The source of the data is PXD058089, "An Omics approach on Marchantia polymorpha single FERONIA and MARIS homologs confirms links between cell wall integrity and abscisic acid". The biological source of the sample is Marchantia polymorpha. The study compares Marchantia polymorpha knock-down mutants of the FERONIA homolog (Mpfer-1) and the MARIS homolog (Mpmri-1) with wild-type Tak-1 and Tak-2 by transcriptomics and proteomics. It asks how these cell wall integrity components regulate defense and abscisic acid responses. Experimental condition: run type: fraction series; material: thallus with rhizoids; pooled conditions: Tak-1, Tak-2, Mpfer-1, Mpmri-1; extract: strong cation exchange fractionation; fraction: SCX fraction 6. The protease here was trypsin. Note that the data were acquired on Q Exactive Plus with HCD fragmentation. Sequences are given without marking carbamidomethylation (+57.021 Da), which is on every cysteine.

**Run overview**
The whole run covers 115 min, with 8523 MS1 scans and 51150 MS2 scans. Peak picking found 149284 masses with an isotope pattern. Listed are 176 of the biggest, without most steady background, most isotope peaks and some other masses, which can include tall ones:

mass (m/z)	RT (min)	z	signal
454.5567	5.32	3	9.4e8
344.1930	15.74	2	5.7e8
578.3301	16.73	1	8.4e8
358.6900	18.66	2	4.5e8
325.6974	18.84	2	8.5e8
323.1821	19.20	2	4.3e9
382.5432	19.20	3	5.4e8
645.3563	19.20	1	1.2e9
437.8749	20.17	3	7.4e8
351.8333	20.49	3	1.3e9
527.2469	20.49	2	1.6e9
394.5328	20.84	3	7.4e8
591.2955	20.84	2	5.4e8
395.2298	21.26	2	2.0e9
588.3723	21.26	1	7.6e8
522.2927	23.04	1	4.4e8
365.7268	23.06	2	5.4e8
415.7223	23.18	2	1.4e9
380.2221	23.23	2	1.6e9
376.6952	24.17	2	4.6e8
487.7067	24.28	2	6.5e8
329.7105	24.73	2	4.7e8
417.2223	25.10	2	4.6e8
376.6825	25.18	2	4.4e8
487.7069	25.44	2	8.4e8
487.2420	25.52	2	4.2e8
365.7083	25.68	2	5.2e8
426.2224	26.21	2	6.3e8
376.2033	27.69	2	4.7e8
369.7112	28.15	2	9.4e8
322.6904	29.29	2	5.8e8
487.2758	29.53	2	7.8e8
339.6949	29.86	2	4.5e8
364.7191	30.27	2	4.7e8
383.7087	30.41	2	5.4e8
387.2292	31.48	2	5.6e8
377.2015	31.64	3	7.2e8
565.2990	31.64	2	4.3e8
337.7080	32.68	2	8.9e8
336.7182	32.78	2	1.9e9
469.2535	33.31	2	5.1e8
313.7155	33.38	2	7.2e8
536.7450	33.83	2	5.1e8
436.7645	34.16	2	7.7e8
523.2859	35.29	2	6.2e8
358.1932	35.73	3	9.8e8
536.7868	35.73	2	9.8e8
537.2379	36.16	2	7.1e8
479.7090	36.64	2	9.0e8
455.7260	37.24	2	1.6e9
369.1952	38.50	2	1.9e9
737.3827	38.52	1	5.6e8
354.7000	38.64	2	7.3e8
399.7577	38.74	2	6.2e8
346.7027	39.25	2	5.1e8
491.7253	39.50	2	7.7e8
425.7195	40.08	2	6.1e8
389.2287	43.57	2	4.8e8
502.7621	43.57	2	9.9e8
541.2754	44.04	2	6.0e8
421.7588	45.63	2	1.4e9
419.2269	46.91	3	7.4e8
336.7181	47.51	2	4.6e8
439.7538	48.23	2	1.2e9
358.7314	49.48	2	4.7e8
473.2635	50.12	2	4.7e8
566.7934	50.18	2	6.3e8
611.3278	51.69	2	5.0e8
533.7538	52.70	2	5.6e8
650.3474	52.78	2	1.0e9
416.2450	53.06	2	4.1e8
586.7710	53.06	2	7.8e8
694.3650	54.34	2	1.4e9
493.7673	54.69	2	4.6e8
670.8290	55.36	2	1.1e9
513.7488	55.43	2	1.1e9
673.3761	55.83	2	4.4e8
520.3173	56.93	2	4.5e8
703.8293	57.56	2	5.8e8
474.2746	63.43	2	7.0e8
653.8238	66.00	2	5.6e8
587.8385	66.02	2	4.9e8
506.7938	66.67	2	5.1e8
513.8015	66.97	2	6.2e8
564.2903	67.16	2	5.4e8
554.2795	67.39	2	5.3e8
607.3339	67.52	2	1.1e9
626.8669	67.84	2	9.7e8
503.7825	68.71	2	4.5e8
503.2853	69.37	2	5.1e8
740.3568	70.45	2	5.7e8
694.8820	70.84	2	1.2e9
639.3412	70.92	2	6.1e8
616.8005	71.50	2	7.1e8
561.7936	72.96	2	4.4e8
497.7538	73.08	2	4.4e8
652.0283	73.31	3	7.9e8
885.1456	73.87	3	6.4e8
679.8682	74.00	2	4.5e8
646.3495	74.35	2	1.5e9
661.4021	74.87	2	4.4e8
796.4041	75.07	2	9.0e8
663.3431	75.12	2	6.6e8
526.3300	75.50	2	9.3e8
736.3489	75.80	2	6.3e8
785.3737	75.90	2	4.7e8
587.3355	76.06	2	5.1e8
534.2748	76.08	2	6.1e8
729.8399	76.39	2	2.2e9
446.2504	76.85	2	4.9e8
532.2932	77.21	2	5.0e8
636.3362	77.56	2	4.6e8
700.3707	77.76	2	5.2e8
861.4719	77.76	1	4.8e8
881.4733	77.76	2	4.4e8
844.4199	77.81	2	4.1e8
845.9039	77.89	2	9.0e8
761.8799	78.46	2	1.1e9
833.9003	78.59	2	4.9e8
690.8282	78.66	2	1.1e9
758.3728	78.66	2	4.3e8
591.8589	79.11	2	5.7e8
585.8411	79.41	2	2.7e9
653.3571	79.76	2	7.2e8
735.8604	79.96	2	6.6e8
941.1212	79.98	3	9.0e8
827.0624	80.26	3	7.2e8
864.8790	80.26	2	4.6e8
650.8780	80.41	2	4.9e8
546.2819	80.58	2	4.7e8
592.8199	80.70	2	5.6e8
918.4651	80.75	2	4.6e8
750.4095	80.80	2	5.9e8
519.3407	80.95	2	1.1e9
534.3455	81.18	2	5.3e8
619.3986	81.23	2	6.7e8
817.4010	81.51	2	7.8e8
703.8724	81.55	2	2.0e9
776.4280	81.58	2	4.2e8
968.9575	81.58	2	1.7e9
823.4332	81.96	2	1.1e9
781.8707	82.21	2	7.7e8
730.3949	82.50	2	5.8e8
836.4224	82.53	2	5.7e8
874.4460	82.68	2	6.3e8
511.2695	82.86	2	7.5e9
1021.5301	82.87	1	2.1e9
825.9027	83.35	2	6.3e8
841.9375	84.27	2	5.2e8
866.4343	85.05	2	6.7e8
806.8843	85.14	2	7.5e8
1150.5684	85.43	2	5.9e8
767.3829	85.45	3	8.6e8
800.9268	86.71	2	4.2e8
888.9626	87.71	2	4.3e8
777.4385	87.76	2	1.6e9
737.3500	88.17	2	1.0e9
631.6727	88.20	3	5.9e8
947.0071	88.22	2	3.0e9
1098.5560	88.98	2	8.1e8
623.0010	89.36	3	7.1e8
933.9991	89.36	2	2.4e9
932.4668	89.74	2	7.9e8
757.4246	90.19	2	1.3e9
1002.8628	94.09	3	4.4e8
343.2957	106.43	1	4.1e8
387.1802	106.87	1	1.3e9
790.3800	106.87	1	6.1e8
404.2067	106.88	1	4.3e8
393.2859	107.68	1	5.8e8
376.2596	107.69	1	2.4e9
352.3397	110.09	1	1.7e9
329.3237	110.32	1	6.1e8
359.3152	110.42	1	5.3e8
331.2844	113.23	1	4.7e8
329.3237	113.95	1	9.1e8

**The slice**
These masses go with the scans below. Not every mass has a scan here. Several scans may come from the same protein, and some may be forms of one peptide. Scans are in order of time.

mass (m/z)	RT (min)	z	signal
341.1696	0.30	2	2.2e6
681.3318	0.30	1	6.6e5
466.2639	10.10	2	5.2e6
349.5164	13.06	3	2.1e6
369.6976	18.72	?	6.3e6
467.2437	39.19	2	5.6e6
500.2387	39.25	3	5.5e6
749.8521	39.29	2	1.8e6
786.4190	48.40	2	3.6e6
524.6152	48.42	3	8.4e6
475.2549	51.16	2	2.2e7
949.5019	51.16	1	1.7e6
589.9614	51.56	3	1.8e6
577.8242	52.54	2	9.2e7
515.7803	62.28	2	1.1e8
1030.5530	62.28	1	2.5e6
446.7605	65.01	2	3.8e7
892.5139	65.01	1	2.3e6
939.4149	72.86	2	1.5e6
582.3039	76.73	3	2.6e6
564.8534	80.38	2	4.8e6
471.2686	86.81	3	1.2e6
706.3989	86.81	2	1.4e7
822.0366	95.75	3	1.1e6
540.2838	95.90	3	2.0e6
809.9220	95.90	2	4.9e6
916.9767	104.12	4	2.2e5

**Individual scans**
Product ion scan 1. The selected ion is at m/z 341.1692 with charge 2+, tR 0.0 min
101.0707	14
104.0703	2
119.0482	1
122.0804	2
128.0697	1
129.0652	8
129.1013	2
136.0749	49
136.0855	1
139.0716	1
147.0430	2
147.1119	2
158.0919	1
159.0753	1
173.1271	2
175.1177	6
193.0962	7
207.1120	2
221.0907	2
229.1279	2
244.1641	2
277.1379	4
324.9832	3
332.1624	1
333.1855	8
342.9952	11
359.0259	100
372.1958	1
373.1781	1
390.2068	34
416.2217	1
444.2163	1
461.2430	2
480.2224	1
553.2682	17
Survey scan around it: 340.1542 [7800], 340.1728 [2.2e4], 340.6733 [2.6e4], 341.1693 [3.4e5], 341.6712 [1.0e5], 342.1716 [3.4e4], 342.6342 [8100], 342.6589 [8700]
Proposed sequence: GAYGSAR
Certainty: favoured, 70%
Source protein: RRM domain-containing protein (AXG93_2490s1210, A0A176W6U7), if the peptide is right
Peak labels:
  101.0707 a2
  129.0652 b2
  136.0749 immonium Y
  158.0919 y1-NH3
  159.0753 int. SA
  175.1177 y1
  193.0962 int. YG-CO
  221.0907 int. YG
  229.1279 y2-NH3
  277.1379 y5 2+
  332.1624 precursor-H2O 2+
  333.1855 y3
  372.1958 y4-H2O
  373.1781 y4-NH3
  390.2068 y4
  553.2682 y5

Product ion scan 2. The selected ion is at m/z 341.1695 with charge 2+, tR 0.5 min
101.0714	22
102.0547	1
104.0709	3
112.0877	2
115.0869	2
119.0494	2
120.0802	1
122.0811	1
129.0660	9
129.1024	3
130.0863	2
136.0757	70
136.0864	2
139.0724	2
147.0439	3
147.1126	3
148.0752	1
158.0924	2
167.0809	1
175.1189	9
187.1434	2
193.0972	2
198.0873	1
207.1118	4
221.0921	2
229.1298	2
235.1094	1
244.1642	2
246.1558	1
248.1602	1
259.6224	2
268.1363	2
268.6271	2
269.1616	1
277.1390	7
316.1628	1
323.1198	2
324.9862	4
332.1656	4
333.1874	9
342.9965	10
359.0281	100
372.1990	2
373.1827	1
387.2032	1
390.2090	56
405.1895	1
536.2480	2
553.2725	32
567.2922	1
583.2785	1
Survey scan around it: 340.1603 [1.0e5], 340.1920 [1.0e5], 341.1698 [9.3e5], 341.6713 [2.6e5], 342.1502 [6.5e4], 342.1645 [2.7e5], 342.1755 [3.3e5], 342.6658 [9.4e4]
Proposed sequence: GAYGSAR
Certainty: probable, 90%
Source protein: RRM domain-containing protein (AXG93_2490s1210, A0A176W6U7)
Peak labels:
  101.0714 a2
  112.0877 immonium R-NH3
  129.0660 b2
  136.0757 immonium Y
  158.0924 y1-NH3
  175.1189 y1
  193.0972 int. YG-CO
  207.1118 int. AY-CO
  221.0921 int. YG
  229.1298 y2-NH3
  235.1094 int. AY
  246.1558 y2
  268.1363 y5-H2O 2+
  268.6271 y5-NH3 2+
  277.1390 y5 2+
  316.1628 y3-NH3
  332.1656 precursor-H2O 2+
  333.1874 y3
  372.1990 y4-H2O
  373.1827 y4-NH3
  390.2090 y4
  536.2480 y5-NH3
  553.2725 y5

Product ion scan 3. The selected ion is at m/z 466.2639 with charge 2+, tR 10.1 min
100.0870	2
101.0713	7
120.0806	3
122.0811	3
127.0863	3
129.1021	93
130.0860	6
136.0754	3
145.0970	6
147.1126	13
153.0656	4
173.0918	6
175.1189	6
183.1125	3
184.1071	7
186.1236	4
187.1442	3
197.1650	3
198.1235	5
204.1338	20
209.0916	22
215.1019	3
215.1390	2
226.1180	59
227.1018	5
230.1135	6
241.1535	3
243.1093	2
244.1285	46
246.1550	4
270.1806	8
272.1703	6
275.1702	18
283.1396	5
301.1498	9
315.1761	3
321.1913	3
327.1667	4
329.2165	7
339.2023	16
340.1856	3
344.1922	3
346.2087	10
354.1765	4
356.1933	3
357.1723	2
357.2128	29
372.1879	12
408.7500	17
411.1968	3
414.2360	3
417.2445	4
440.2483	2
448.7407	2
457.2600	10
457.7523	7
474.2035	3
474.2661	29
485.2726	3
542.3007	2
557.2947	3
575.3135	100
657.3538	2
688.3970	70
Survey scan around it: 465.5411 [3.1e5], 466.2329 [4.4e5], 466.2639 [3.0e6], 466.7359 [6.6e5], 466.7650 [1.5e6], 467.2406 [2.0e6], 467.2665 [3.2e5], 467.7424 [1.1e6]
Proposed sequence: DKITGAAAGK
Certainty: secure, 99%
Source protein: UVR domain-containing protein (AXG93_1040s1440, A0A176VF56)
Peak labels:
  129.1021 y1-H2O
  130.0860 y1-NH3
  147.1126 y1
  186.1236 y2-H2O
  187.1442 int. IT-CO
  204.1338 y2
  215.1390 int. IT
  226.1180 b2-H2O
  227.1018 b2-NH3
  230.1135 int. TGA
  244.1285 b2
  275.1702 y3
  301.1498 int. TGAA
  329.2165 a3
  339.2023 b3-H2O
  340.1856 b3-NH3
  346.2087 y4
  357.2128 b3
  408.7500 y9 2+
  417.2445 y5
  440.2483 b4-H2O
  457.2600 precursor-H2O 2+
  457.7523 precursor-NH3 2+
  474.2661 y6
  575.3135 y7
  657.3538 b7
  688.3970 y8

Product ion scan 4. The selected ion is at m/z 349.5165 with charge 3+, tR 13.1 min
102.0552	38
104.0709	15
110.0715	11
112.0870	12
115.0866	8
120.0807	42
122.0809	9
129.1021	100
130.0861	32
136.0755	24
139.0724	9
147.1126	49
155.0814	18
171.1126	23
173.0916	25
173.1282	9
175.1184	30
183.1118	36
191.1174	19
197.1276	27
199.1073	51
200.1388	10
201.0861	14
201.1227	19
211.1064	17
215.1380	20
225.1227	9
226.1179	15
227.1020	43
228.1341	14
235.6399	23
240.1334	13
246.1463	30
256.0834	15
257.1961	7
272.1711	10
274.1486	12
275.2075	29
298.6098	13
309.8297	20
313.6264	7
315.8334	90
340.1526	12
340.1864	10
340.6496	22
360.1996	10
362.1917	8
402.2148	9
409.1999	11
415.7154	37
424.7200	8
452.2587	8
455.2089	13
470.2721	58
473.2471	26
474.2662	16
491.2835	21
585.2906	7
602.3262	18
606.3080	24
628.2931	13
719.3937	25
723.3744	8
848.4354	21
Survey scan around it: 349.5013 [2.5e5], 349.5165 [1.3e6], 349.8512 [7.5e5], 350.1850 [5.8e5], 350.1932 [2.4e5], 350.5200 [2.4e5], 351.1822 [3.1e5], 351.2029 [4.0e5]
Proposed sequence: TPELDSEKK
Certainty: secure, 99%
Source protein: UVR domain-containing protein (AXG93_1040s1440, A0A176VF56)
Peak labels:
  102.0552 immonium E
  129.1021 y1-H2O
  130.0861 y1-NH3
  147.1126 y1
  171.1126 a2
  199.1073 b2
  246.1463 y4 2+
  257.1961 y2-H2O
  275.2075 y2
  315.8334 y8 3+
  340.1864 int. PEL
  360.1996 y6 2+
  415.7154 y7-H2O 2+
  424.7200 y7 2+
  473.2471 y8 2+
  491.2835 y4
  606.3080 y5
  719.3937 y6
  848.4354 y7

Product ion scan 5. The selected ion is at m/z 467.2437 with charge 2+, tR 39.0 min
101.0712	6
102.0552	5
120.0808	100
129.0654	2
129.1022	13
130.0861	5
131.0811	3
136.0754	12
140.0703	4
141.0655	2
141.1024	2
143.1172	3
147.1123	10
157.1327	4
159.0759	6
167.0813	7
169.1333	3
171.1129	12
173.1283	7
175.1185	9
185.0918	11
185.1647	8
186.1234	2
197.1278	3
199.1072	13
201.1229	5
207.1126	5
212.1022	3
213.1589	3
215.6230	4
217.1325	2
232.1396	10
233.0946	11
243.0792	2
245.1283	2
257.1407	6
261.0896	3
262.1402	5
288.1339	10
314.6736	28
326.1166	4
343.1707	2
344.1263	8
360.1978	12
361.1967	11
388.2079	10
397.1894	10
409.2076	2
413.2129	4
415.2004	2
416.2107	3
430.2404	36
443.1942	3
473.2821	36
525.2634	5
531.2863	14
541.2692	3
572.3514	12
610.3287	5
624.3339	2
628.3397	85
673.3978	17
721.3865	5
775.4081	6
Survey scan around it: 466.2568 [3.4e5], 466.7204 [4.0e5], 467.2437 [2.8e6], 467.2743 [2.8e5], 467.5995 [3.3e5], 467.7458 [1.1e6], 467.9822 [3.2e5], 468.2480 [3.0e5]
Proposed sequence: EMTVLQGR
Certainty: secure, 99%
Source protein: UVR domain-containing protein (AXG93_1040s1440, A0A176VF56)
Peak labels:
  101.0712 immonium Q
  102.0552 a1
  175.1185 y1
  232.1396 y2
  233.0946 a2
  243.0792 b2-H2O
  261.0896 b2
  343.1707 y3-NH3
  344.1263 b3-H2O
  360.1978 y3
  443.1942 b4-H2O
  473.2821 y4
  572.3514 y5
  673.3978 y6
Likely also present: ASFPTPSAR, charge 2, m/z 467.24; its peaks: b2 159.0759, y4 430.2404, y5 531.2863, y6 628.3397, y7 775.4081

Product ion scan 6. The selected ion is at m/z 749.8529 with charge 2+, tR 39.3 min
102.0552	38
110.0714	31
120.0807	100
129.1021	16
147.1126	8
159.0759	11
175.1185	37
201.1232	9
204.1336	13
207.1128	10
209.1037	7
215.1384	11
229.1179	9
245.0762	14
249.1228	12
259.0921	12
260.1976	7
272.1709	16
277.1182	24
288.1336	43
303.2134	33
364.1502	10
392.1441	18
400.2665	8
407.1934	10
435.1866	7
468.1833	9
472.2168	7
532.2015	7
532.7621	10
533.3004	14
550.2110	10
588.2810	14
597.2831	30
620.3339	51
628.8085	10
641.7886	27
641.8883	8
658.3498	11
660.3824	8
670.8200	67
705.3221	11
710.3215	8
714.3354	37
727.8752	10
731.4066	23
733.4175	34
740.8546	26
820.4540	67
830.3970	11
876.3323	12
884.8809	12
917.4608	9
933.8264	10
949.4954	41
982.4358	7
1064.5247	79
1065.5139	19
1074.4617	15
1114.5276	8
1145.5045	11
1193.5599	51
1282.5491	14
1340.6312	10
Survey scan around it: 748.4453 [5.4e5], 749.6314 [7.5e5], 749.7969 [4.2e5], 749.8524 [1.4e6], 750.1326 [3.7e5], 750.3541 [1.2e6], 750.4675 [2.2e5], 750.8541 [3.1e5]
Proposed sequence: ASFEDESLSTEKR
Certainty: secure, 99%
Source protein: Uncharacterized protein (AXG93_115s1320, A0A176W7J3)
Peak labels:
  102.0552 immonium E
  120.0807 immonium F
  159.0759 b2
  175.1185 y1
  201.1232 int. SL
  245.0762 int. ED
  249.1228 int. FE-CO
  277.1182 int. FE
  288.1336 b3-H2O
  303.2134 y2
  364.1502 int. SFE
  392.1441 int. FED
  407.1934 a4
  435.1866 b4
  532.2015 b5-H2O
  532.7621 y9 2+
  533.3004 y4
  550.2110 b5
  588.2810 y10-H2O 2+
  597.2831 y10 2+
  620.3339 y5
  670.8200 y11 2+
  705.3221 y12-H2O 2+
  714.3354 y12 2+
  733.4175 y6
  740.8546 precursor-H2O 2+
  820.4540 y7
  949.4954 y8
  1064.5247 y9
  1193.5599 y10
  1340.6312 y11

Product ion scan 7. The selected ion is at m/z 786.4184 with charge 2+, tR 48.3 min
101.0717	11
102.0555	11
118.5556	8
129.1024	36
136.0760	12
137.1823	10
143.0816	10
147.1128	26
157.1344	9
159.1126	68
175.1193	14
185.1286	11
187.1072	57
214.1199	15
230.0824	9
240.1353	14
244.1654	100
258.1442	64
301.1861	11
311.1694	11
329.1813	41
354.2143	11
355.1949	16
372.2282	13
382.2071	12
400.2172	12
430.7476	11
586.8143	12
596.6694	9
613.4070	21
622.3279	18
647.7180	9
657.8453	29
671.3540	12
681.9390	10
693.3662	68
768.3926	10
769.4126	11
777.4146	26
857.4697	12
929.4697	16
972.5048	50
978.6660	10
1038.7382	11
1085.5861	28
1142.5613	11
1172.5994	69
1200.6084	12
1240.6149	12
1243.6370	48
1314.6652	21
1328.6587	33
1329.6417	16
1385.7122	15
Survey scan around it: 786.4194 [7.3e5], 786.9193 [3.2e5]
Proposed sequence: SVAAASLDEDKLQPK
Certainty: secure, 99%
Source protein: UVR domain-containing protein (AXG93_1040s1440, A0A176VF56)
Peak labels:
  101.0717 immonium Q
  102.0555 immonium E
  129.1024 y1-H2O
  143.0816 int. AA
  147.1128 y1
  159.1126 a2
  187.1072 b2
  214.1199 int. AAA
  240.1353 b3-H2O
  244.1654 y2
  258.1442 b3
  301.1861 a4
  311.1694 b4-H2O
  329.1813 b4
  354.2143 y3-H2O
  355.1949 y3-NH3
  372.2282 y3
  382.2071 b5-H2O
  400.2172 b5
  586.8143 y10 2+
  613.4070 y5
  622.3279 y11 2+
  657.8453 y12 2+
  693.3662 y13 2+
  777.4146 precursor-H2O 2+
  857.4697 y7
  972.5048 y8
  1085.5861 y9
  1172.5994 y10
  1200.6084 b12
  1243.6370 y11
  1328.6587 b13
  1385.7122 y13

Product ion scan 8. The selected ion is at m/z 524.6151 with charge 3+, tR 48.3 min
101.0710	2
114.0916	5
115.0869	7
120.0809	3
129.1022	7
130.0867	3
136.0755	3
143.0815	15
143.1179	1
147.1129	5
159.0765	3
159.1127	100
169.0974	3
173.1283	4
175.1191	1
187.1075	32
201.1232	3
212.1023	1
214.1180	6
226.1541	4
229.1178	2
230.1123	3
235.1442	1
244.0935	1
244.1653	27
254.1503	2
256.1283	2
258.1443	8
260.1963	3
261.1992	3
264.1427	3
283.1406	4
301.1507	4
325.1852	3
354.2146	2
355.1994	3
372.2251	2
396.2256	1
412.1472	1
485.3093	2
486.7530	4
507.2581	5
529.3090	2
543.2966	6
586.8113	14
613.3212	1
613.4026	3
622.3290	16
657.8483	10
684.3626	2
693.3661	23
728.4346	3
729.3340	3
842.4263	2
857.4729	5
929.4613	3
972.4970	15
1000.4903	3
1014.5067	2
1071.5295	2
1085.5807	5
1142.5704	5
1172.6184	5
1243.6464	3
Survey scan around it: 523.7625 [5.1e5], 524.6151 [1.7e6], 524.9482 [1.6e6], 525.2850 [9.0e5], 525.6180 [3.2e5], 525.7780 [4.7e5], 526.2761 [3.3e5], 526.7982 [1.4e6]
The same neutral mass as scan 7, in a different charge state and at about the same time. Shared peaks include that scan's y8, y9, y10, y10 2+, y11, y11 2+, y12 2+ and y13 2+.
Proposed sequence: SVAAASLDEDKLQPK
Certainty: secure, 99%
Source protein: UVR domain-containing protein (AXG93_1040s1440, A0A176VF56)
Peak labels:
  101.0710 immonium Q
  115.0869 int. AA-CO
  129.1022 y1-H2O
  130.0867 y1-NH3
  143.0815 int. AA
  147.1129 y1
  159.0765 int. AS
  159.1127 a2
  169.0974 b2-H2O
  173.1283 int. SL-CO
  187.1075 b2
  201.1232 int. SL
  212.1023 int. AAS-H2O
  214.1180 int. AAA
  226.1541 y2-H2O
  229.1178 int. LD
  230.1123 int. AAS
  244.1653 y2
  258.1443 b3
  301.1507 int. AAAS
  354.2146 y3-H2O
  355.1994 y3-NH3
  372.2251 y3
  485.3093 y4
  486.7530 y8 2+
  543.2966 y9 2+
  586.8113 y10 2+
  613.3212 y11-H2O 2+
  613.4026 y5
  622.3290 y11 2+
  657.8483 y12 2+
  684.3626 y13-H2O 2+
  693.3661 y13 2+
  728.4346 y6
  857.4729 y7
  972.4970 y8
  1085.5807 y9
  1172.6184 y10
  1243.6464 y11

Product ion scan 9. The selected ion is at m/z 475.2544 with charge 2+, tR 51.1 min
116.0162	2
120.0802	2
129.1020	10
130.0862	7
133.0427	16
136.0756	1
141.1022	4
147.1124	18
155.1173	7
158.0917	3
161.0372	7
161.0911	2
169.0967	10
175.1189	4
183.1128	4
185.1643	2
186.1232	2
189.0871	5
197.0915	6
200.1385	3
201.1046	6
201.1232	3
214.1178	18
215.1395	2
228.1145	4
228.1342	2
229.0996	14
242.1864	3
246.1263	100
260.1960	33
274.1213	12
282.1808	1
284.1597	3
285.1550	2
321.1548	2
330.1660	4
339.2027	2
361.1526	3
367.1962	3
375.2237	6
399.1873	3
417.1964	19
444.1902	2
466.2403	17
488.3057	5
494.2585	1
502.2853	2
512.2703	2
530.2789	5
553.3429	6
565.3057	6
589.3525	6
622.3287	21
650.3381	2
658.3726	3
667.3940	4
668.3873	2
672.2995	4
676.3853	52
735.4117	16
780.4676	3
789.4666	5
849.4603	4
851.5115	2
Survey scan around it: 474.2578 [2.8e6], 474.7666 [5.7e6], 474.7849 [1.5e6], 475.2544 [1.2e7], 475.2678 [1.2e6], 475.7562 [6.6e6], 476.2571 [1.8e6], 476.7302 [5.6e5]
Proposed sequence: CISTLDIK
Certainty: secure, 99%
Source protein: Uncharacterized protein (Mp_3g19350, A0AAF6B2I9)
Peak labels:
  129.1020 y1-H2O
  130.0862 y1-NH3
  133.0427 a1
  147.1124 y1
  161.0911 int. ST-CO
  183.1128 int. IS-H2O
  189.0871 int. ST
  201.1232 int. IS
  215.1395 int. TL
  242.1864 y2-H2O
  246.1263 a2
  260.1960 y2
  274.1213 b2
  330.1660 int. TLD
  361.1526 b3
  375.2237 y3
  417.1964 int. STLD
  444.1902 b4-H2O
  488.3057 y4
  589.3525 y5
  658.3726 y6-H2O
  672.2995 b6-H2O
  676.3853 y6
  789.4666 y7
Likely also present: VNLGVGAYR, charge 2, m/z 474.77; its peaks: y1 175.1189, b2 214.1178, y4 466.2403, y5 565.3057, y6 622.3287, y7 735.4117, y8 849.4603

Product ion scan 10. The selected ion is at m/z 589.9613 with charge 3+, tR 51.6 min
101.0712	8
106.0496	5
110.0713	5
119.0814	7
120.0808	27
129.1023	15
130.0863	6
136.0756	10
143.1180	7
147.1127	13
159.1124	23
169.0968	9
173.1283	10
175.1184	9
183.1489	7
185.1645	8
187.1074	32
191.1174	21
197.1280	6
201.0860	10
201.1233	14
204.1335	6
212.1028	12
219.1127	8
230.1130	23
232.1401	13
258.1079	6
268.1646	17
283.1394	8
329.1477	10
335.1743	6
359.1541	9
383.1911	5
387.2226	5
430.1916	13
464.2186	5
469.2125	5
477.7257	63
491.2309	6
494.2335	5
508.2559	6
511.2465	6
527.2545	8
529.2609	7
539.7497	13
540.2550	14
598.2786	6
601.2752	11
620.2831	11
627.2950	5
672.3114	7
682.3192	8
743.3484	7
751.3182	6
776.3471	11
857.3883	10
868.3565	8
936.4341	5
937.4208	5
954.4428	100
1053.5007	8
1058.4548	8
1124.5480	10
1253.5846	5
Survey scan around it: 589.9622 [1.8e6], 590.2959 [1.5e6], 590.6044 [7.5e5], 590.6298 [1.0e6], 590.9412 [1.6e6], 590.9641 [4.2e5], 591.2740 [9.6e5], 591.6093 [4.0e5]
Proposed sequence: VSVTQEAVPNAAHEMGK
Certainty: secure, 99%
Source protein: UVR domain-containing protein (AXG93_1040s1440, A0A176VF56)
Peak labels:
  101.0712 immonium Q
  110.0713 immonium H
  129.1023 y1-H2O
  130.0863 y1-NH3
  147.1127 y1
  159.1124 a2
  169.0968 b2-H2O
  173.1283 int. VT-CO
  187.1074 b2
  197.1280 int. VP
  201.0860 int. EA
  201.1233 int. VT
  204.1335 y2
  212.1028 int. PN
  230.1130 int. TQ
  258.1079 int. QE
  268.1646 b3-H2O
  283.1394 int. PNA
  335.1743 y3
  359.1541 int. TQE
  387.2226 b4
  430.1916 int. TQEA
  464.2186 y4
  469.2125 y9-NH3 2+
  477.7257 y9 2+
  491.2309 int. PNAAH
  527.2545 y10 2+
  601.2752 y5
  627.2950 y12 2+
  672.3114 y6
  682.3192 y13-H2O 2+
  743.3484 y7
  857.3883 y8
  936.4341 y9-H2O
  937.4208 y9-NH3
  954.4428 y9
  1053.5007 y10
  1124.5480 y11
  1253.5846 y12

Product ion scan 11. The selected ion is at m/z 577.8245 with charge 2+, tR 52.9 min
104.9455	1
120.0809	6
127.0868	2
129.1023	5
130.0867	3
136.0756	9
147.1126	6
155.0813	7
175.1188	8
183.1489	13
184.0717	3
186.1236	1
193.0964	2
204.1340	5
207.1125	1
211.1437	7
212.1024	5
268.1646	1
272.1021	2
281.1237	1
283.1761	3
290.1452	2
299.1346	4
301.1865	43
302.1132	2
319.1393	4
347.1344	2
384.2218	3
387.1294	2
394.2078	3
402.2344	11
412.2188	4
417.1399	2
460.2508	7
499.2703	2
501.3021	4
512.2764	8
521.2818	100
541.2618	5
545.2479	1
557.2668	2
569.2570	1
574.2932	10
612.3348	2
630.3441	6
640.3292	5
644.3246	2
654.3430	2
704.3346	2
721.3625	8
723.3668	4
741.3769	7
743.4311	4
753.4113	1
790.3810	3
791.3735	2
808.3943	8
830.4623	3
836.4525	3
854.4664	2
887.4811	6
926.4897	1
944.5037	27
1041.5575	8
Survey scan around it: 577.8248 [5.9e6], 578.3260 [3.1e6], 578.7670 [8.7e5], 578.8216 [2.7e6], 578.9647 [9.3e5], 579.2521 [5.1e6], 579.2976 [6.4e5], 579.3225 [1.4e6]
Proposed sequence: LPGGSIEVTPGK
Certainty: secure, 99%
Source protein: Uncharacterized protein (Mp_3g19350, A0AAF6B2I9)
Peak labels:
  127.0868 int. PG-CO
  129.1023 y1-H2O
  130.0867 y1-NH3
  147.1126 y1
  155.0813 int. PG
  183.1489 a2
  186.1236 y2-H2O
  204.1340 y2
  211.1437 b2
  212.1024 int. PGG
  268.1646 b3
  283.1761 y3-H2O
  299.1346 int. PGGS
  301.1865 y3
  384.2218 y4-H2O
  394.2078 b5-H2O
  402.2344 y4
  412.2188 b5
  501.3021 y5
  512.2764 y11-H2O 2+
  521.2818 y11 2+
  541.2618 int. PGGSIE
  612.3348 y6-H2O
  630.3441 y6
  654.3430 b7
  743.4311 y7
  753.4113 b8
  830.4623 y8
  836.4525 b9-H2O
  854.4664 b9
  887.4811 y9
  926.4897 y10-H2O
  944.5037 y10
  1041.5575 y11

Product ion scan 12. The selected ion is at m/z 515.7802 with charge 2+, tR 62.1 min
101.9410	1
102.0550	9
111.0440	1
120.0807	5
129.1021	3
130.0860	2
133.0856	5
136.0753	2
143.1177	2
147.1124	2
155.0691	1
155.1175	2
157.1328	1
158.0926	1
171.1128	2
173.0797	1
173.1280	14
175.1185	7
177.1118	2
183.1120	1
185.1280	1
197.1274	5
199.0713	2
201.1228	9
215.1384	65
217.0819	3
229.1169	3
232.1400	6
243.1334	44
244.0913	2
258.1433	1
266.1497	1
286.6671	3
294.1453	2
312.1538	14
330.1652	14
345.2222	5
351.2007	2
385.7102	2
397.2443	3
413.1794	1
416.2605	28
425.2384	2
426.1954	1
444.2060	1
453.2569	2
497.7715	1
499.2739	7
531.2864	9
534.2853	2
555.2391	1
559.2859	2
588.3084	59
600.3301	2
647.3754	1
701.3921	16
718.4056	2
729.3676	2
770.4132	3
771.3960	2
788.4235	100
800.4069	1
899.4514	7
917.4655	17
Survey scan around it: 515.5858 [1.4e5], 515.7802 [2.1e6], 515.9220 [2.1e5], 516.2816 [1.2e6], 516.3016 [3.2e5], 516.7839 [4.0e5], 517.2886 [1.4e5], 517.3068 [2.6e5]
Proposed sequence: LESLGDALGR
Certainty: secure, 99%
Source protein: Uncharacterized protein (Mp_3g19350, A0AAF6B2I9)
Peak labels:
  102.0550 immonium E
  143.1177 int. LG-CO
  157.1328 int. AL-CO
  158.0926 y1-NH3
  171.1128 int. LG
  173.1280 int. SL-CO
  175.1185 y1
  183.1120 int. SL-H2O
  185.1280 int. AL
  199.0713 int. ES-H2O
  201.1228 int. SL
  215.1384 a2
  217.0819 int. ES
  232.1400 y2
  243.1334 b2
  244.0913 int. GDA
  258.1433 int. SLG
  266.1497 y5 2+
  312.1538 b3-H2O
  330.1652 b3
  345.2222 y3
  351.2007 y7 2+
  385.7102 y8-H2O 2+
  416.2605 y4
  425.2384 b4-H2O
  531.2864 y5
  588.3084 y6
  701.3921 y7
  770.4132 y8-H2O
  771.3960 y8-NH3
  788.4235 y8
  899.4514 y9-H2O
  917.4655 y9

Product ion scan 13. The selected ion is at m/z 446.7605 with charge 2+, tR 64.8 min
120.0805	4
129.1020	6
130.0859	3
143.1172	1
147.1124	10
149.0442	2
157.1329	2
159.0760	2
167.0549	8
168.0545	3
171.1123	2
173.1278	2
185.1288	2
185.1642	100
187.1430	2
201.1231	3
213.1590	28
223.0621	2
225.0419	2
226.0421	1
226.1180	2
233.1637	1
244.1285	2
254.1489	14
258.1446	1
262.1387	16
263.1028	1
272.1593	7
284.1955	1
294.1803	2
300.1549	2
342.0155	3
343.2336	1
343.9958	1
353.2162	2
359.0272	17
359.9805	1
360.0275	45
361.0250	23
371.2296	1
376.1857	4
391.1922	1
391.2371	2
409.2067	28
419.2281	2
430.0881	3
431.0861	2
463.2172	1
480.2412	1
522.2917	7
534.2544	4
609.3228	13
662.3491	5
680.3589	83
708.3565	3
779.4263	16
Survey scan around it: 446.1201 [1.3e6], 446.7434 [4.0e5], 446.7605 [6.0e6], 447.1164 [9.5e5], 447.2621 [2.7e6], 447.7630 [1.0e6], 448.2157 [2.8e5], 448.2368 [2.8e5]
Proposed sequence: LVASIFDK
Certainty: secure, 99%
Source protein: Uncharacterized protein (Mp_3g19350, A0AAF6B2I9)
Peak labels:
  120.0805 immonium F
  129.1020 y1-H2O
  130.0859 y1-NH3
  143.1172 int. VA-CO
  147.1124 y1
  159.0760 int. AS
  171.1123 int. VA
  173.1278 int. SI-CO
  185.1642 a2
  201.1231 int. SI
  213.1590 b2
  244.1285 y2-H2O
  254.1489 int. ASI-H2O
  258.1446 int. VAS
  262.1387 y2
  263.1028 int. FD
  272.1593 int. ASI
  284.1955 b3
  343.2336 a4
  353.2162 b4-H2O
  371.2296 b4
  376.1857 int. IFD
  391.1922 y3-H2O
  409.2067 y3
  419.2281 int. ASIF
  463.2172 int. SIFD
  522.2917 y4
  609.3228 y5
  662.3491 y6-H2O
  680.3589 y6
  779.4263 y7

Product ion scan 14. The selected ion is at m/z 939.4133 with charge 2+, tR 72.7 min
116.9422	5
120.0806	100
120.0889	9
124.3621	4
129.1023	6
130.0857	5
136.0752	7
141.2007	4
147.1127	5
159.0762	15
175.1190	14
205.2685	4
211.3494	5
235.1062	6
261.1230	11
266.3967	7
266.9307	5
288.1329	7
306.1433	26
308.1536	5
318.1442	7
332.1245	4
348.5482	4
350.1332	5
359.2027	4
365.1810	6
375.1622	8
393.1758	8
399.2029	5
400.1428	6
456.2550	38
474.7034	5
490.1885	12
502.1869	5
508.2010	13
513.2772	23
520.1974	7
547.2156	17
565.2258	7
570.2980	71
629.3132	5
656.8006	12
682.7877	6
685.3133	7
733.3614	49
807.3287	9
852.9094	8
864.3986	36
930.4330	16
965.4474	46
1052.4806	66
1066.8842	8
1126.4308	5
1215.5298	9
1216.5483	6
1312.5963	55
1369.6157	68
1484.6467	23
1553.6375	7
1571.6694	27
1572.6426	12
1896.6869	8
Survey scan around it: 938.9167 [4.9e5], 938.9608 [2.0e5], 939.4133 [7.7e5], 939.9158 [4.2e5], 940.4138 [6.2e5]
Proposed sequence: no reliable match

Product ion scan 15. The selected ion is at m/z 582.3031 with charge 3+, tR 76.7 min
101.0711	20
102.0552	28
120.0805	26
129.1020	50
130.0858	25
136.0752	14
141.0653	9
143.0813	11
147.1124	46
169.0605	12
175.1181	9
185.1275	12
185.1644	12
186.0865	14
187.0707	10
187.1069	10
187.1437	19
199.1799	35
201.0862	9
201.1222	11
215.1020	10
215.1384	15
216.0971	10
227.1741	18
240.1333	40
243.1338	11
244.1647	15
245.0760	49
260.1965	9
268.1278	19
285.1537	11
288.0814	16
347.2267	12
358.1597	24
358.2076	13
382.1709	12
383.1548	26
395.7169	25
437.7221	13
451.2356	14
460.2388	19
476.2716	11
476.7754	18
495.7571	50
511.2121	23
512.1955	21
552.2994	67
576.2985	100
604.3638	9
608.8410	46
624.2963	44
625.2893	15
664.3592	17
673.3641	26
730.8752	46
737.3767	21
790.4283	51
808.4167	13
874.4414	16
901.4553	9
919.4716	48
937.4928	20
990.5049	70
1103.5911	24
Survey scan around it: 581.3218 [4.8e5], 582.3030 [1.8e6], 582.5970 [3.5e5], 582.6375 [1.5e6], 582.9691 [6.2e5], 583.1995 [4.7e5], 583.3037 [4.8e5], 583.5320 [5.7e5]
Proposed sequence: QGVDELLAEGEKESLK
Certainty: secure, 99%
Source protein: UVR domain-containing protein (AXG93_1040s1440, A0A176VF56)
Peak labels:
  101.0711 a1
  102.0552 immonium E
  129.1020 y1-H2O
  130.0858 y1-NH3
  147.1124 y1
  169.0605 b2-NH3
  185.1275 int. LA
  186.0865 b2
  187.0707 int. EG
  187.1069 int. VD-CO
  199.1799 int. LL-CO
  201.0862 int. AE
  201.1222 int. SL
  215.1020 int. VD
  215.1384 int. EL-CO
  227.1741 int. LL
  243.1338 int. EL
  245.0760 int. DE
  260.1965 y2
  268.1278 b3-NH3
  285.1537 b3
  347.2267 y3
  358.1597 int. DEL
  382.1709 b4-H2O
  383.1548 b4-NH3
  395.7169 y7 2+
  451.2356 y8-H2O 2+
  460.2388 y8 2+
  476.2716 y4
  495.7571 y9 2+
  511.2121 b5-H2O
  512.1955 b5-NH3
  552.2994 y10 2+
  576.2985 precursor-H2O 3+
  604.3638 y5
  608.8410 y11 2+
  624.2963 b6-H2O
  664.3592 y12-H2O 2+
  673.3641 y12 2+
  730.8752 y13 2+
  737.3767 b7-H2O
  790.4283 y7
  808.4167 b8-H2O
  901.4553 y8-H2O
  919.4716 y8
  990.5049 y9
  1103.5911 y10

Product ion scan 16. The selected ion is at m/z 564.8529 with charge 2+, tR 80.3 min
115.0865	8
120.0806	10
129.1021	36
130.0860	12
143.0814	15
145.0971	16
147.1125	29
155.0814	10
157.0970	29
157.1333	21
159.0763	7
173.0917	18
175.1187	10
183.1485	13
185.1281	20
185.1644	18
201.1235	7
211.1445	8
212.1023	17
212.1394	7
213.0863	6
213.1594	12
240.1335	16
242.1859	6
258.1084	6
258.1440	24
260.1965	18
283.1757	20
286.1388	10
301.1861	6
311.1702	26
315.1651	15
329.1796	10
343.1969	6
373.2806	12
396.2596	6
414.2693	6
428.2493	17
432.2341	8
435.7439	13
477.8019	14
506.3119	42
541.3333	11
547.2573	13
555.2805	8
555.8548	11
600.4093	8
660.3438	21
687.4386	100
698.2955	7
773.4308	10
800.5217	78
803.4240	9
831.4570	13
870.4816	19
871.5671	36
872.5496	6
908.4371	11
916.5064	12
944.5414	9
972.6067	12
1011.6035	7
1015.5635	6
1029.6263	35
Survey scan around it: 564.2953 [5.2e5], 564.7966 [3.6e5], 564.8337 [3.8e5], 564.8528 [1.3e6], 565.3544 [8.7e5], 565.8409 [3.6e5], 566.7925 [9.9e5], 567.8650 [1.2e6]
Proposed sequence: VGTAISNLLLK
Certainty: secure, 99%
Source protein: Uncharacterized protein (Mp_3g19350, A0AAF6B2I9)
Peak labels:
  129.1021 a2
  130.0860 y1-NH3
  145.0971 int. TA-CO
  147.1125 y1
  155.0814 int. TA-H2O
  157.0970 b2
  157.1333 int. AI-CO
  159.0763 int. GT
  173.0917 int. TA
  185.1281 int. AI
  201.1235 int. IS
  240.1335 b3-H2O
  242.1859 y2-H2O
  258.1440 b3
  260.1965 y2
  301.1861 a4
  311.1702 b4-H2O
  315.1651 int. ISN
  329.1796 b4
  343.1969 int. GTAI
  373.2806 y3
  428.2493 int. ISNL
  477.8019 y9-H2O 2+
  506.3119 y10-H2O 2+
  600.4093 y5
  687.4386 y6
  800.5217 y7
  871.5671 y8
  972.6067 y9
  1029.6263 y10

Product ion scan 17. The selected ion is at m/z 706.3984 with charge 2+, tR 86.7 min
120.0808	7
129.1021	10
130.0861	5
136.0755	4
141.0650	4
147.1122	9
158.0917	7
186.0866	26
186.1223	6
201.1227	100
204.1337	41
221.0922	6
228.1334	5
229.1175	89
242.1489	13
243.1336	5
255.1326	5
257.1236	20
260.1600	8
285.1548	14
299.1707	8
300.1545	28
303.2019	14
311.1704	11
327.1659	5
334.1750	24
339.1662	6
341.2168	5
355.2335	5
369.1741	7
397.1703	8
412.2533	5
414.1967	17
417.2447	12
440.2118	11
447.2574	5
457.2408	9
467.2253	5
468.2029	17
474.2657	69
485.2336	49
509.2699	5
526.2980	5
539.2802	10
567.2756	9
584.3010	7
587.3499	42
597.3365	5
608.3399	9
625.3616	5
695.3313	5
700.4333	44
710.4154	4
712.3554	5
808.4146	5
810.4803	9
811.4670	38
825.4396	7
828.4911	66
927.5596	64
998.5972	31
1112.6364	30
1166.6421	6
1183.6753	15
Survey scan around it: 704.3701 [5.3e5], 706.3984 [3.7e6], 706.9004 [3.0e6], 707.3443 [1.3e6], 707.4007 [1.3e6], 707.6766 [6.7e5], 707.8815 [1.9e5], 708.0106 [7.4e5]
Proposed sequence: DLANAVQLIGNVGK
Certainty: secure, 99%
Source protein: Uncharacterized protein (AXG93_115s1320, A0A176W7J3)
Peak labels:
  129.1021 y1-H2O
  130.0861 y1-NH3
  147.1122 y1
  158.0917 int. AN-CO
  186.0866 int. AN
  186.1223 y2-H2O
  201.1227 a2
  204.1337 y2
  228.1334 int. VQ
  229.1175 b2
  242.1489 int. QL
  257.1236 int. ANA
  285.1548 int. NAV
  299.1707 int. LAN
  300.1545 b3
  303.2019 y3
  341.2168 int. VQL
  355.2335 int. QLI
  397.1703 b4-NH3
  412.2533 int. AVQL
  414.1967 b4
  417.2447 y4
  457.2408 y5-NH3
  467.2253 b5-H2O
  468.2029 b5-NH3
  474.2657 y5
  485.2336 b5
  567.2756 b6-NH3
  584.3010 b6
  587.3499 y6
  695.3313 b7-NH3
  700.4333 y7
  712.3554 b7
  808.4146 b8-NH3
  811.4670 y8-NH3
  825.4396 b8
  828.4911 y8
  927.5596 y9
  998.5972 y10
  1112.6364 y11
  1166.6421 y12-NH3
  1183.6753 y12

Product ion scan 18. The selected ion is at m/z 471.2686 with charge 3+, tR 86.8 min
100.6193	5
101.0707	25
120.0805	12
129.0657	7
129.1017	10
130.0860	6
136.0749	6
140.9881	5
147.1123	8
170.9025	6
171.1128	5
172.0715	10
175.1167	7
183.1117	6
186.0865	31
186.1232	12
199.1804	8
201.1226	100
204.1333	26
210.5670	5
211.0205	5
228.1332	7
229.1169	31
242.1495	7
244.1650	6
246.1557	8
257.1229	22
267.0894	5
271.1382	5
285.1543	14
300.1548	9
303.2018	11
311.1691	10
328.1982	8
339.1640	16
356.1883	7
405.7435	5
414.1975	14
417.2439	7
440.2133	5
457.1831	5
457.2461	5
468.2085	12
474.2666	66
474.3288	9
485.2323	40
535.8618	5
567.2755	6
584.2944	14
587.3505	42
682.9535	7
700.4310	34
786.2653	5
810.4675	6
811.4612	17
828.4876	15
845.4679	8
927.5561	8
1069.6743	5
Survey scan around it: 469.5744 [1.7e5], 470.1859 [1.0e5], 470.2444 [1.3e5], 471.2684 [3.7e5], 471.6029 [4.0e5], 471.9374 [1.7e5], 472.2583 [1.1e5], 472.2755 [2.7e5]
Same neutral mass as scan 17, in a different charge state and at about the same time. Shared peaks include that scan's y2, y3, y4, y5, y6, y7, y8 and y9.
Proposed sequence: DLANAVQLIGNVGK
Certainty: secure, 99%
Source protein: Uncharacterized protein (AXG93_115s1320, A0A176W7J3)
Peak labels:
  101.0707 immonium Q
  129.1017 y1-H2O
  130.0860 y1-NH3
  147.1123 y1
  171.1128 int. AV
  172.0715 int. GN
  186.0865 int. AN
  186.1232 y2-H2O
  201.1226 a2
  204.1333 y2
  228.1332 int. VQ
  229.1169 b2
  242.1495 int. QL
  257.1229 int. ANA
  271.1382 int. GNV
  285.1543 int. NAV
  300.1548 b3
  303.2018 y3
  356.1883 int. ANAV
  414.1975 b4
  417.2439 y4
  457.2461 y5-NH3
  468.2085 b5-NH3
  474.2666 y5
  485.2323 b5
  567.2755 b6-NH3
  584.2944 b6
  587.3505 y6
  700.4310 y7
  811.4612 y8-NH3
  828.4876 y8
  927.5561 y9

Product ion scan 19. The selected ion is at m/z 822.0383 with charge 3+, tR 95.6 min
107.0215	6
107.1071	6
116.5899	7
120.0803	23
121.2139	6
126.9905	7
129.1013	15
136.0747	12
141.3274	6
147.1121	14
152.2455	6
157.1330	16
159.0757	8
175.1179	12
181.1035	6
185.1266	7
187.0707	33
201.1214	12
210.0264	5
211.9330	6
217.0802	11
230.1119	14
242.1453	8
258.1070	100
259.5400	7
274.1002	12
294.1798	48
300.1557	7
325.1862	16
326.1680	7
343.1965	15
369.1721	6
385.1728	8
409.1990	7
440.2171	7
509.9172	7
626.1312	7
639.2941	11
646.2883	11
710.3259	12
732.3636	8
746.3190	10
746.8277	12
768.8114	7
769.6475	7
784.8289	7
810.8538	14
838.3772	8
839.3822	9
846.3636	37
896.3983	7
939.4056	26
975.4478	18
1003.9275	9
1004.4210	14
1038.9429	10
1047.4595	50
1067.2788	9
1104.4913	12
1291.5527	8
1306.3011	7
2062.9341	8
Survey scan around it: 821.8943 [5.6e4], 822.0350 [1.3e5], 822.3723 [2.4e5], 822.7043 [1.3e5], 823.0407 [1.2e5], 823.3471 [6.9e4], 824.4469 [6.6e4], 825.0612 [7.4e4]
Proposed sequence: ADALSESVAEAENAMHQATEDFK
Certainty: secure, 99%
Source protein: UVR domain-containing protein (AXG93_1040s1440, A0A176VF56)
Peak labels:
  120.0803 immonium F
  129.1013 y1-H2O
  147.1121 y1
  157.1330 int. AL-CO
  159.0757 a2
  185.1266 int. AL
  187.0707 b2
  201.1214 int. LS
  217.0802 int. SE
  230.1119 a3
  258.1070 b3
  294.1798 y2
  300.1557 int. DAL
  409.1990 y3
  440.2171 b5-H2O
  639.2941 y5
  646.2883 y11 2+
  710.3259 y6
  746.3190 y13 2+
  810.8538 y14 2+
  838.3772 y7
  846.3636 y15 2+
  939.4056 y17 2+
  975.4478 y8
  1003.9275 y18 2+
  1004.4210 y18 2+ iso1
  1038.9429 y19-NH3 2+
  1047.4595 y19 2+
  1291.5527 y11

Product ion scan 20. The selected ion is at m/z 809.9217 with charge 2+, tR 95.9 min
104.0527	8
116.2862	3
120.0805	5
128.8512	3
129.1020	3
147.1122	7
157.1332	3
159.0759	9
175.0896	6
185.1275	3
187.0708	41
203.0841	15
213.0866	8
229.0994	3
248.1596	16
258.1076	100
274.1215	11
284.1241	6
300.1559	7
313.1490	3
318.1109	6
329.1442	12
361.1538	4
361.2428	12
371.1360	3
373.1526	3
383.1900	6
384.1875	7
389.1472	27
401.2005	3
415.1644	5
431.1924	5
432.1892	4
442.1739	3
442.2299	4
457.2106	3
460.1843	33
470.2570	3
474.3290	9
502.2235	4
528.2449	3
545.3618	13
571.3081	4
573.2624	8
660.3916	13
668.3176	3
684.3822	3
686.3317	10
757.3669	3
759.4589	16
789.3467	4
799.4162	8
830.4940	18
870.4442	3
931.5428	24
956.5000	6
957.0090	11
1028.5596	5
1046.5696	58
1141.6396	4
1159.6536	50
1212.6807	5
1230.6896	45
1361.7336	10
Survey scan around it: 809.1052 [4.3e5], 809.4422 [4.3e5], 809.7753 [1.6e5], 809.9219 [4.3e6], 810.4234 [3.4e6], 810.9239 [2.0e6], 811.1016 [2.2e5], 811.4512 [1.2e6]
Proposed sequence: DAAMALDTAVDALITK
Certainty: secure, 99%
Source protein: Uncharacterized protein (Mp_3g19350, A0AAF6B2I9)
Peak labels:
  104.0527 immonium M
  129.1020 y1-H2O
  147.1122 y1
  157.1332 int. AL-CO
  159.0759 a2
  175.0896 int. AM-CO
  185.1275 int. AL
  187.0708 b2
  203.0841 int. AM
  248.1596 y2
  258.1076 b3
  274.1215 int. AAM
  300.1559 int. ALD
  361.1538 a4
  361.2428 y3
  371.1360 b4-H2O
  389.1472 b4
  401.2005 int. ALDT
  431.1924 int. MALD
  432.1892 a5
  442.1739 b5-H2O
  460.1843 b5
  474.3290 y4
  545.3618 y5
  573.2624 b6
  660.3916 y6
  759.4589 y7
  789.3467 b8
  830.4940 y8
  931.5428 y9
  1028.5596 y10-H2O
  1046.5696 y10
  1141.6396 y11-H2O
  1159.6536 y11
  1212.6807 y12-H2O
  1230.6896 y12
  1361.7336 y13

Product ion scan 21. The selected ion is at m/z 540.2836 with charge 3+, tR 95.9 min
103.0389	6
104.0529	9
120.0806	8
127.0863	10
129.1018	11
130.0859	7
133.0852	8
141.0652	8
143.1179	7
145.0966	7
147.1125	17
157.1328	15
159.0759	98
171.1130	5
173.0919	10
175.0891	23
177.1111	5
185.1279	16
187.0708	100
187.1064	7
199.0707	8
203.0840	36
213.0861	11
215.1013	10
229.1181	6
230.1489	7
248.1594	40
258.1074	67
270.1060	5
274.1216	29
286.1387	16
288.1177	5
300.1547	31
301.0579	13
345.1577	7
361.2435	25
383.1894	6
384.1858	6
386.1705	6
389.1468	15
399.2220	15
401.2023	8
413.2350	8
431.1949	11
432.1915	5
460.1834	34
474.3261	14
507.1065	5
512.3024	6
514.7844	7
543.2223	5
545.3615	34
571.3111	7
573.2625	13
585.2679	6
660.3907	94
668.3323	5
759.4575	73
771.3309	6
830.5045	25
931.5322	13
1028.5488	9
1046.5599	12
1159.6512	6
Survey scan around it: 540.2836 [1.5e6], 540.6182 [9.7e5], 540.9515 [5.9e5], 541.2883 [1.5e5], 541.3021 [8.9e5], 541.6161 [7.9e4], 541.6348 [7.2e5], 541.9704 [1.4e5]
Same neutral mass as scan 20, in a different charge state and at about the same time. The peaks in common include that scan's y4, y5, y6, y7, y8, y9, y10 and y11.
Proposed sequence: DAAMALDTAVDALITK
Certainty: secure, 99%
Source protein: Uncharacterized protein (Mp_3g19350, A0AAF6B2I9)
Peak labels:
  104.0529 immonium M
  129.1018 y1-H2O
  130.0859 y1-NH3
  143.1179 int. AV-CO
  145.0966 int. TA-CO
  147.1125 y1
  157.1328 int. AL-CO
  159.0759 a2
  171.1130 int. AV
  173.0919 int. TA
  175.0891 int. AM-CO
  185.1279 int. AL
  187.0708 b2
  187.1064 int. VD-CO
  203.0840 int. AM
  215.1013 int. VD
  229.1181 int. LD
  230.1489 y2-H2O
  248.1594 y2
  258.1074 b3
  270.1060 int. DTA-H2O
  274.1216 int. AAM
  286.1387 int. AVD
  288.1177 int. DTA
  300.1547 int. ALD
  345.1577 int. AAMA
  361.2435 y3
  389.1468 b4
  399.2220 int. VDAL
  401.2023 int. ALDT
  413.2350 int. DALI
  431.1949 int. MALD
  432.1915 a5
  460.1834 b5
  474.3261 y4
  514.7844 y10-H2O 2+
  545.3615 y5
  573.2625 b6
  660.3907 y6
  759.4575 y7
  771.3309 b8-H2O
  830.5045 y8
  931.5322 y9
  1028.5488 y10-H2O
  1046.5599 y10
  1159.6512 y11

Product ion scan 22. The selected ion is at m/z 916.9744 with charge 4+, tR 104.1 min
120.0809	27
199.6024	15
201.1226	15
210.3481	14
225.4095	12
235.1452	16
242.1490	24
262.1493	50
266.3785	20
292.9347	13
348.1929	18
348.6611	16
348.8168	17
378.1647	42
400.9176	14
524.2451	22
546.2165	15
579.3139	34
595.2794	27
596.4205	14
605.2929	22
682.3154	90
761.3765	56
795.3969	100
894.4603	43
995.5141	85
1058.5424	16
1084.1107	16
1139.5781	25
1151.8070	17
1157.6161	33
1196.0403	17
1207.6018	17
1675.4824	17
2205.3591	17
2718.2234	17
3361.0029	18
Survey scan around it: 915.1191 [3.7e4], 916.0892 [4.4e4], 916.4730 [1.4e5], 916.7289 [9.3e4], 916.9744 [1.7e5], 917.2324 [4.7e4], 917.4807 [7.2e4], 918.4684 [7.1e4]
Proposed sequence: unknown

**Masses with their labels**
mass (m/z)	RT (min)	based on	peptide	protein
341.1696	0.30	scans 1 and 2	GAYGSAR	RRM domain-containing protein (A0A176W6U7)
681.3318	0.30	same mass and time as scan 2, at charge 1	GAYGSAR	RRM domain-containing protein (A0A176W6U7)
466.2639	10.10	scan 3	DKITGAAAGK	UVR domain-containing protein (A0A176VF56)
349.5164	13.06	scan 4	TPELDSEKK	UVR domain-containing protein (A0A176VF56)
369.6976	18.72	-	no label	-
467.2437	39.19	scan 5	EMTVLQGR	UVR domain-containing protein (A0A176VF56)
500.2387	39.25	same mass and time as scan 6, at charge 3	ASFEDESLSTEKR	Uncharacterized protein (A0A176W7J3)
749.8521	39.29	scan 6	ASFEDESLSTEKR	Uncharacterized protein (A0A176W7J3)
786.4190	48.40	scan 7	SVAAASLDEDKLQPK	UVR domain-containing protein (A0A176VF56)
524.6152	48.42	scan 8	SVAAASLDEDKLQPK	UVR domain-containing protein (A0A176VF56)
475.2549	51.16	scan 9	CISTLDIK	Uncharacterized protein (A0AAF6B2I9)
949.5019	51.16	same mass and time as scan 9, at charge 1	CISTLDIK	Uncharacterized protein (A0AAF6B2I9)
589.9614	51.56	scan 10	VSVTQEAVPNAAHEMGK	UVR domain-containing protein (A0A176VF56)
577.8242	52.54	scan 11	LPGGSIEVTPGK	Uncharacterized protein (A0AAF6B2I9)
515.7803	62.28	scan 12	LESLGDALGR	Uncharacterized protein (A0AAF6B2I9)
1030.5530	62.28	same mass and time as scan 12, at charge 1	LESLGDALGR	Uncharacterized protein (A0AAF6B2I9)
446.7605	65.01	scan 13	LVASIFDK	Uncharacterized protein (A0AAF6B2I9)
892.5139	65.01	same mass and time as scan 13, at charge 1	LVASIFDK	Uncharacterized protein (A0AAF6B2I9)
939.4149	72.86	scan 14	no label	-
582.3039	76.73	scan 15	QGVDELLAEGEKESLK	UVR domain-containing protein (A0A176VF56)
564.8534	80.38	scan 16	VGTAISNLLLK	Uncharacterized protein (A0AAF6B2I9)
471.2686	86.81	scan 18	DLANAVQLIGNVGK	Uncharacterized protein (A0A176W7J3)
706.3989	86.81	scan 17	DLANAVQLIGNVGK	Uncharacterized protein (A0A176W7J3)
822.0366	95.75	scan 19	ADALSESVAEAENAMHQATEDFK	UVR domain-containing protein (A0A176VF56)
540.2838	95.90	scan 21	DAAMALDTAVDALITK	Uncharacterized protein (A0AAF6B2I9)
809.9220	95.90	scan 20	DAAMALDTAVDALITK	Uncharacterized protein (A0AAF6B2I9)
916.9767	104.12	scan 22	no label	-

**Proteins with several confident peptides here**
- Scans 3, 4, 5, 7, 8, 10, 15 and 19: 7 peptides of UVR domain-containing protein (AXG93_1040s1440, A0A176VF56). These scans cover residues 253-262, 342-356, 366-382, 482-489, 537-559, 744-759 and 851-859 of its 1033 residues.
- Scans 6, 17 and 18: 2 peptides of Uncharacterized protein (AXG93_115s1320, A0A176W7J3). These scans cover residues 127-140 and 291-303 of its 391 residues.
- Scans 9, 11, 12, 13, 16, 20 and 21: 6 peptides of Uncharacterized protein (Mp_3g19350, A0AAF6B2I9). These scans cover residues 1997-2008, 2740-2749, 2753-2760, 2830-2837, 2845-2860 and 2893-2903 of its 3118 residues.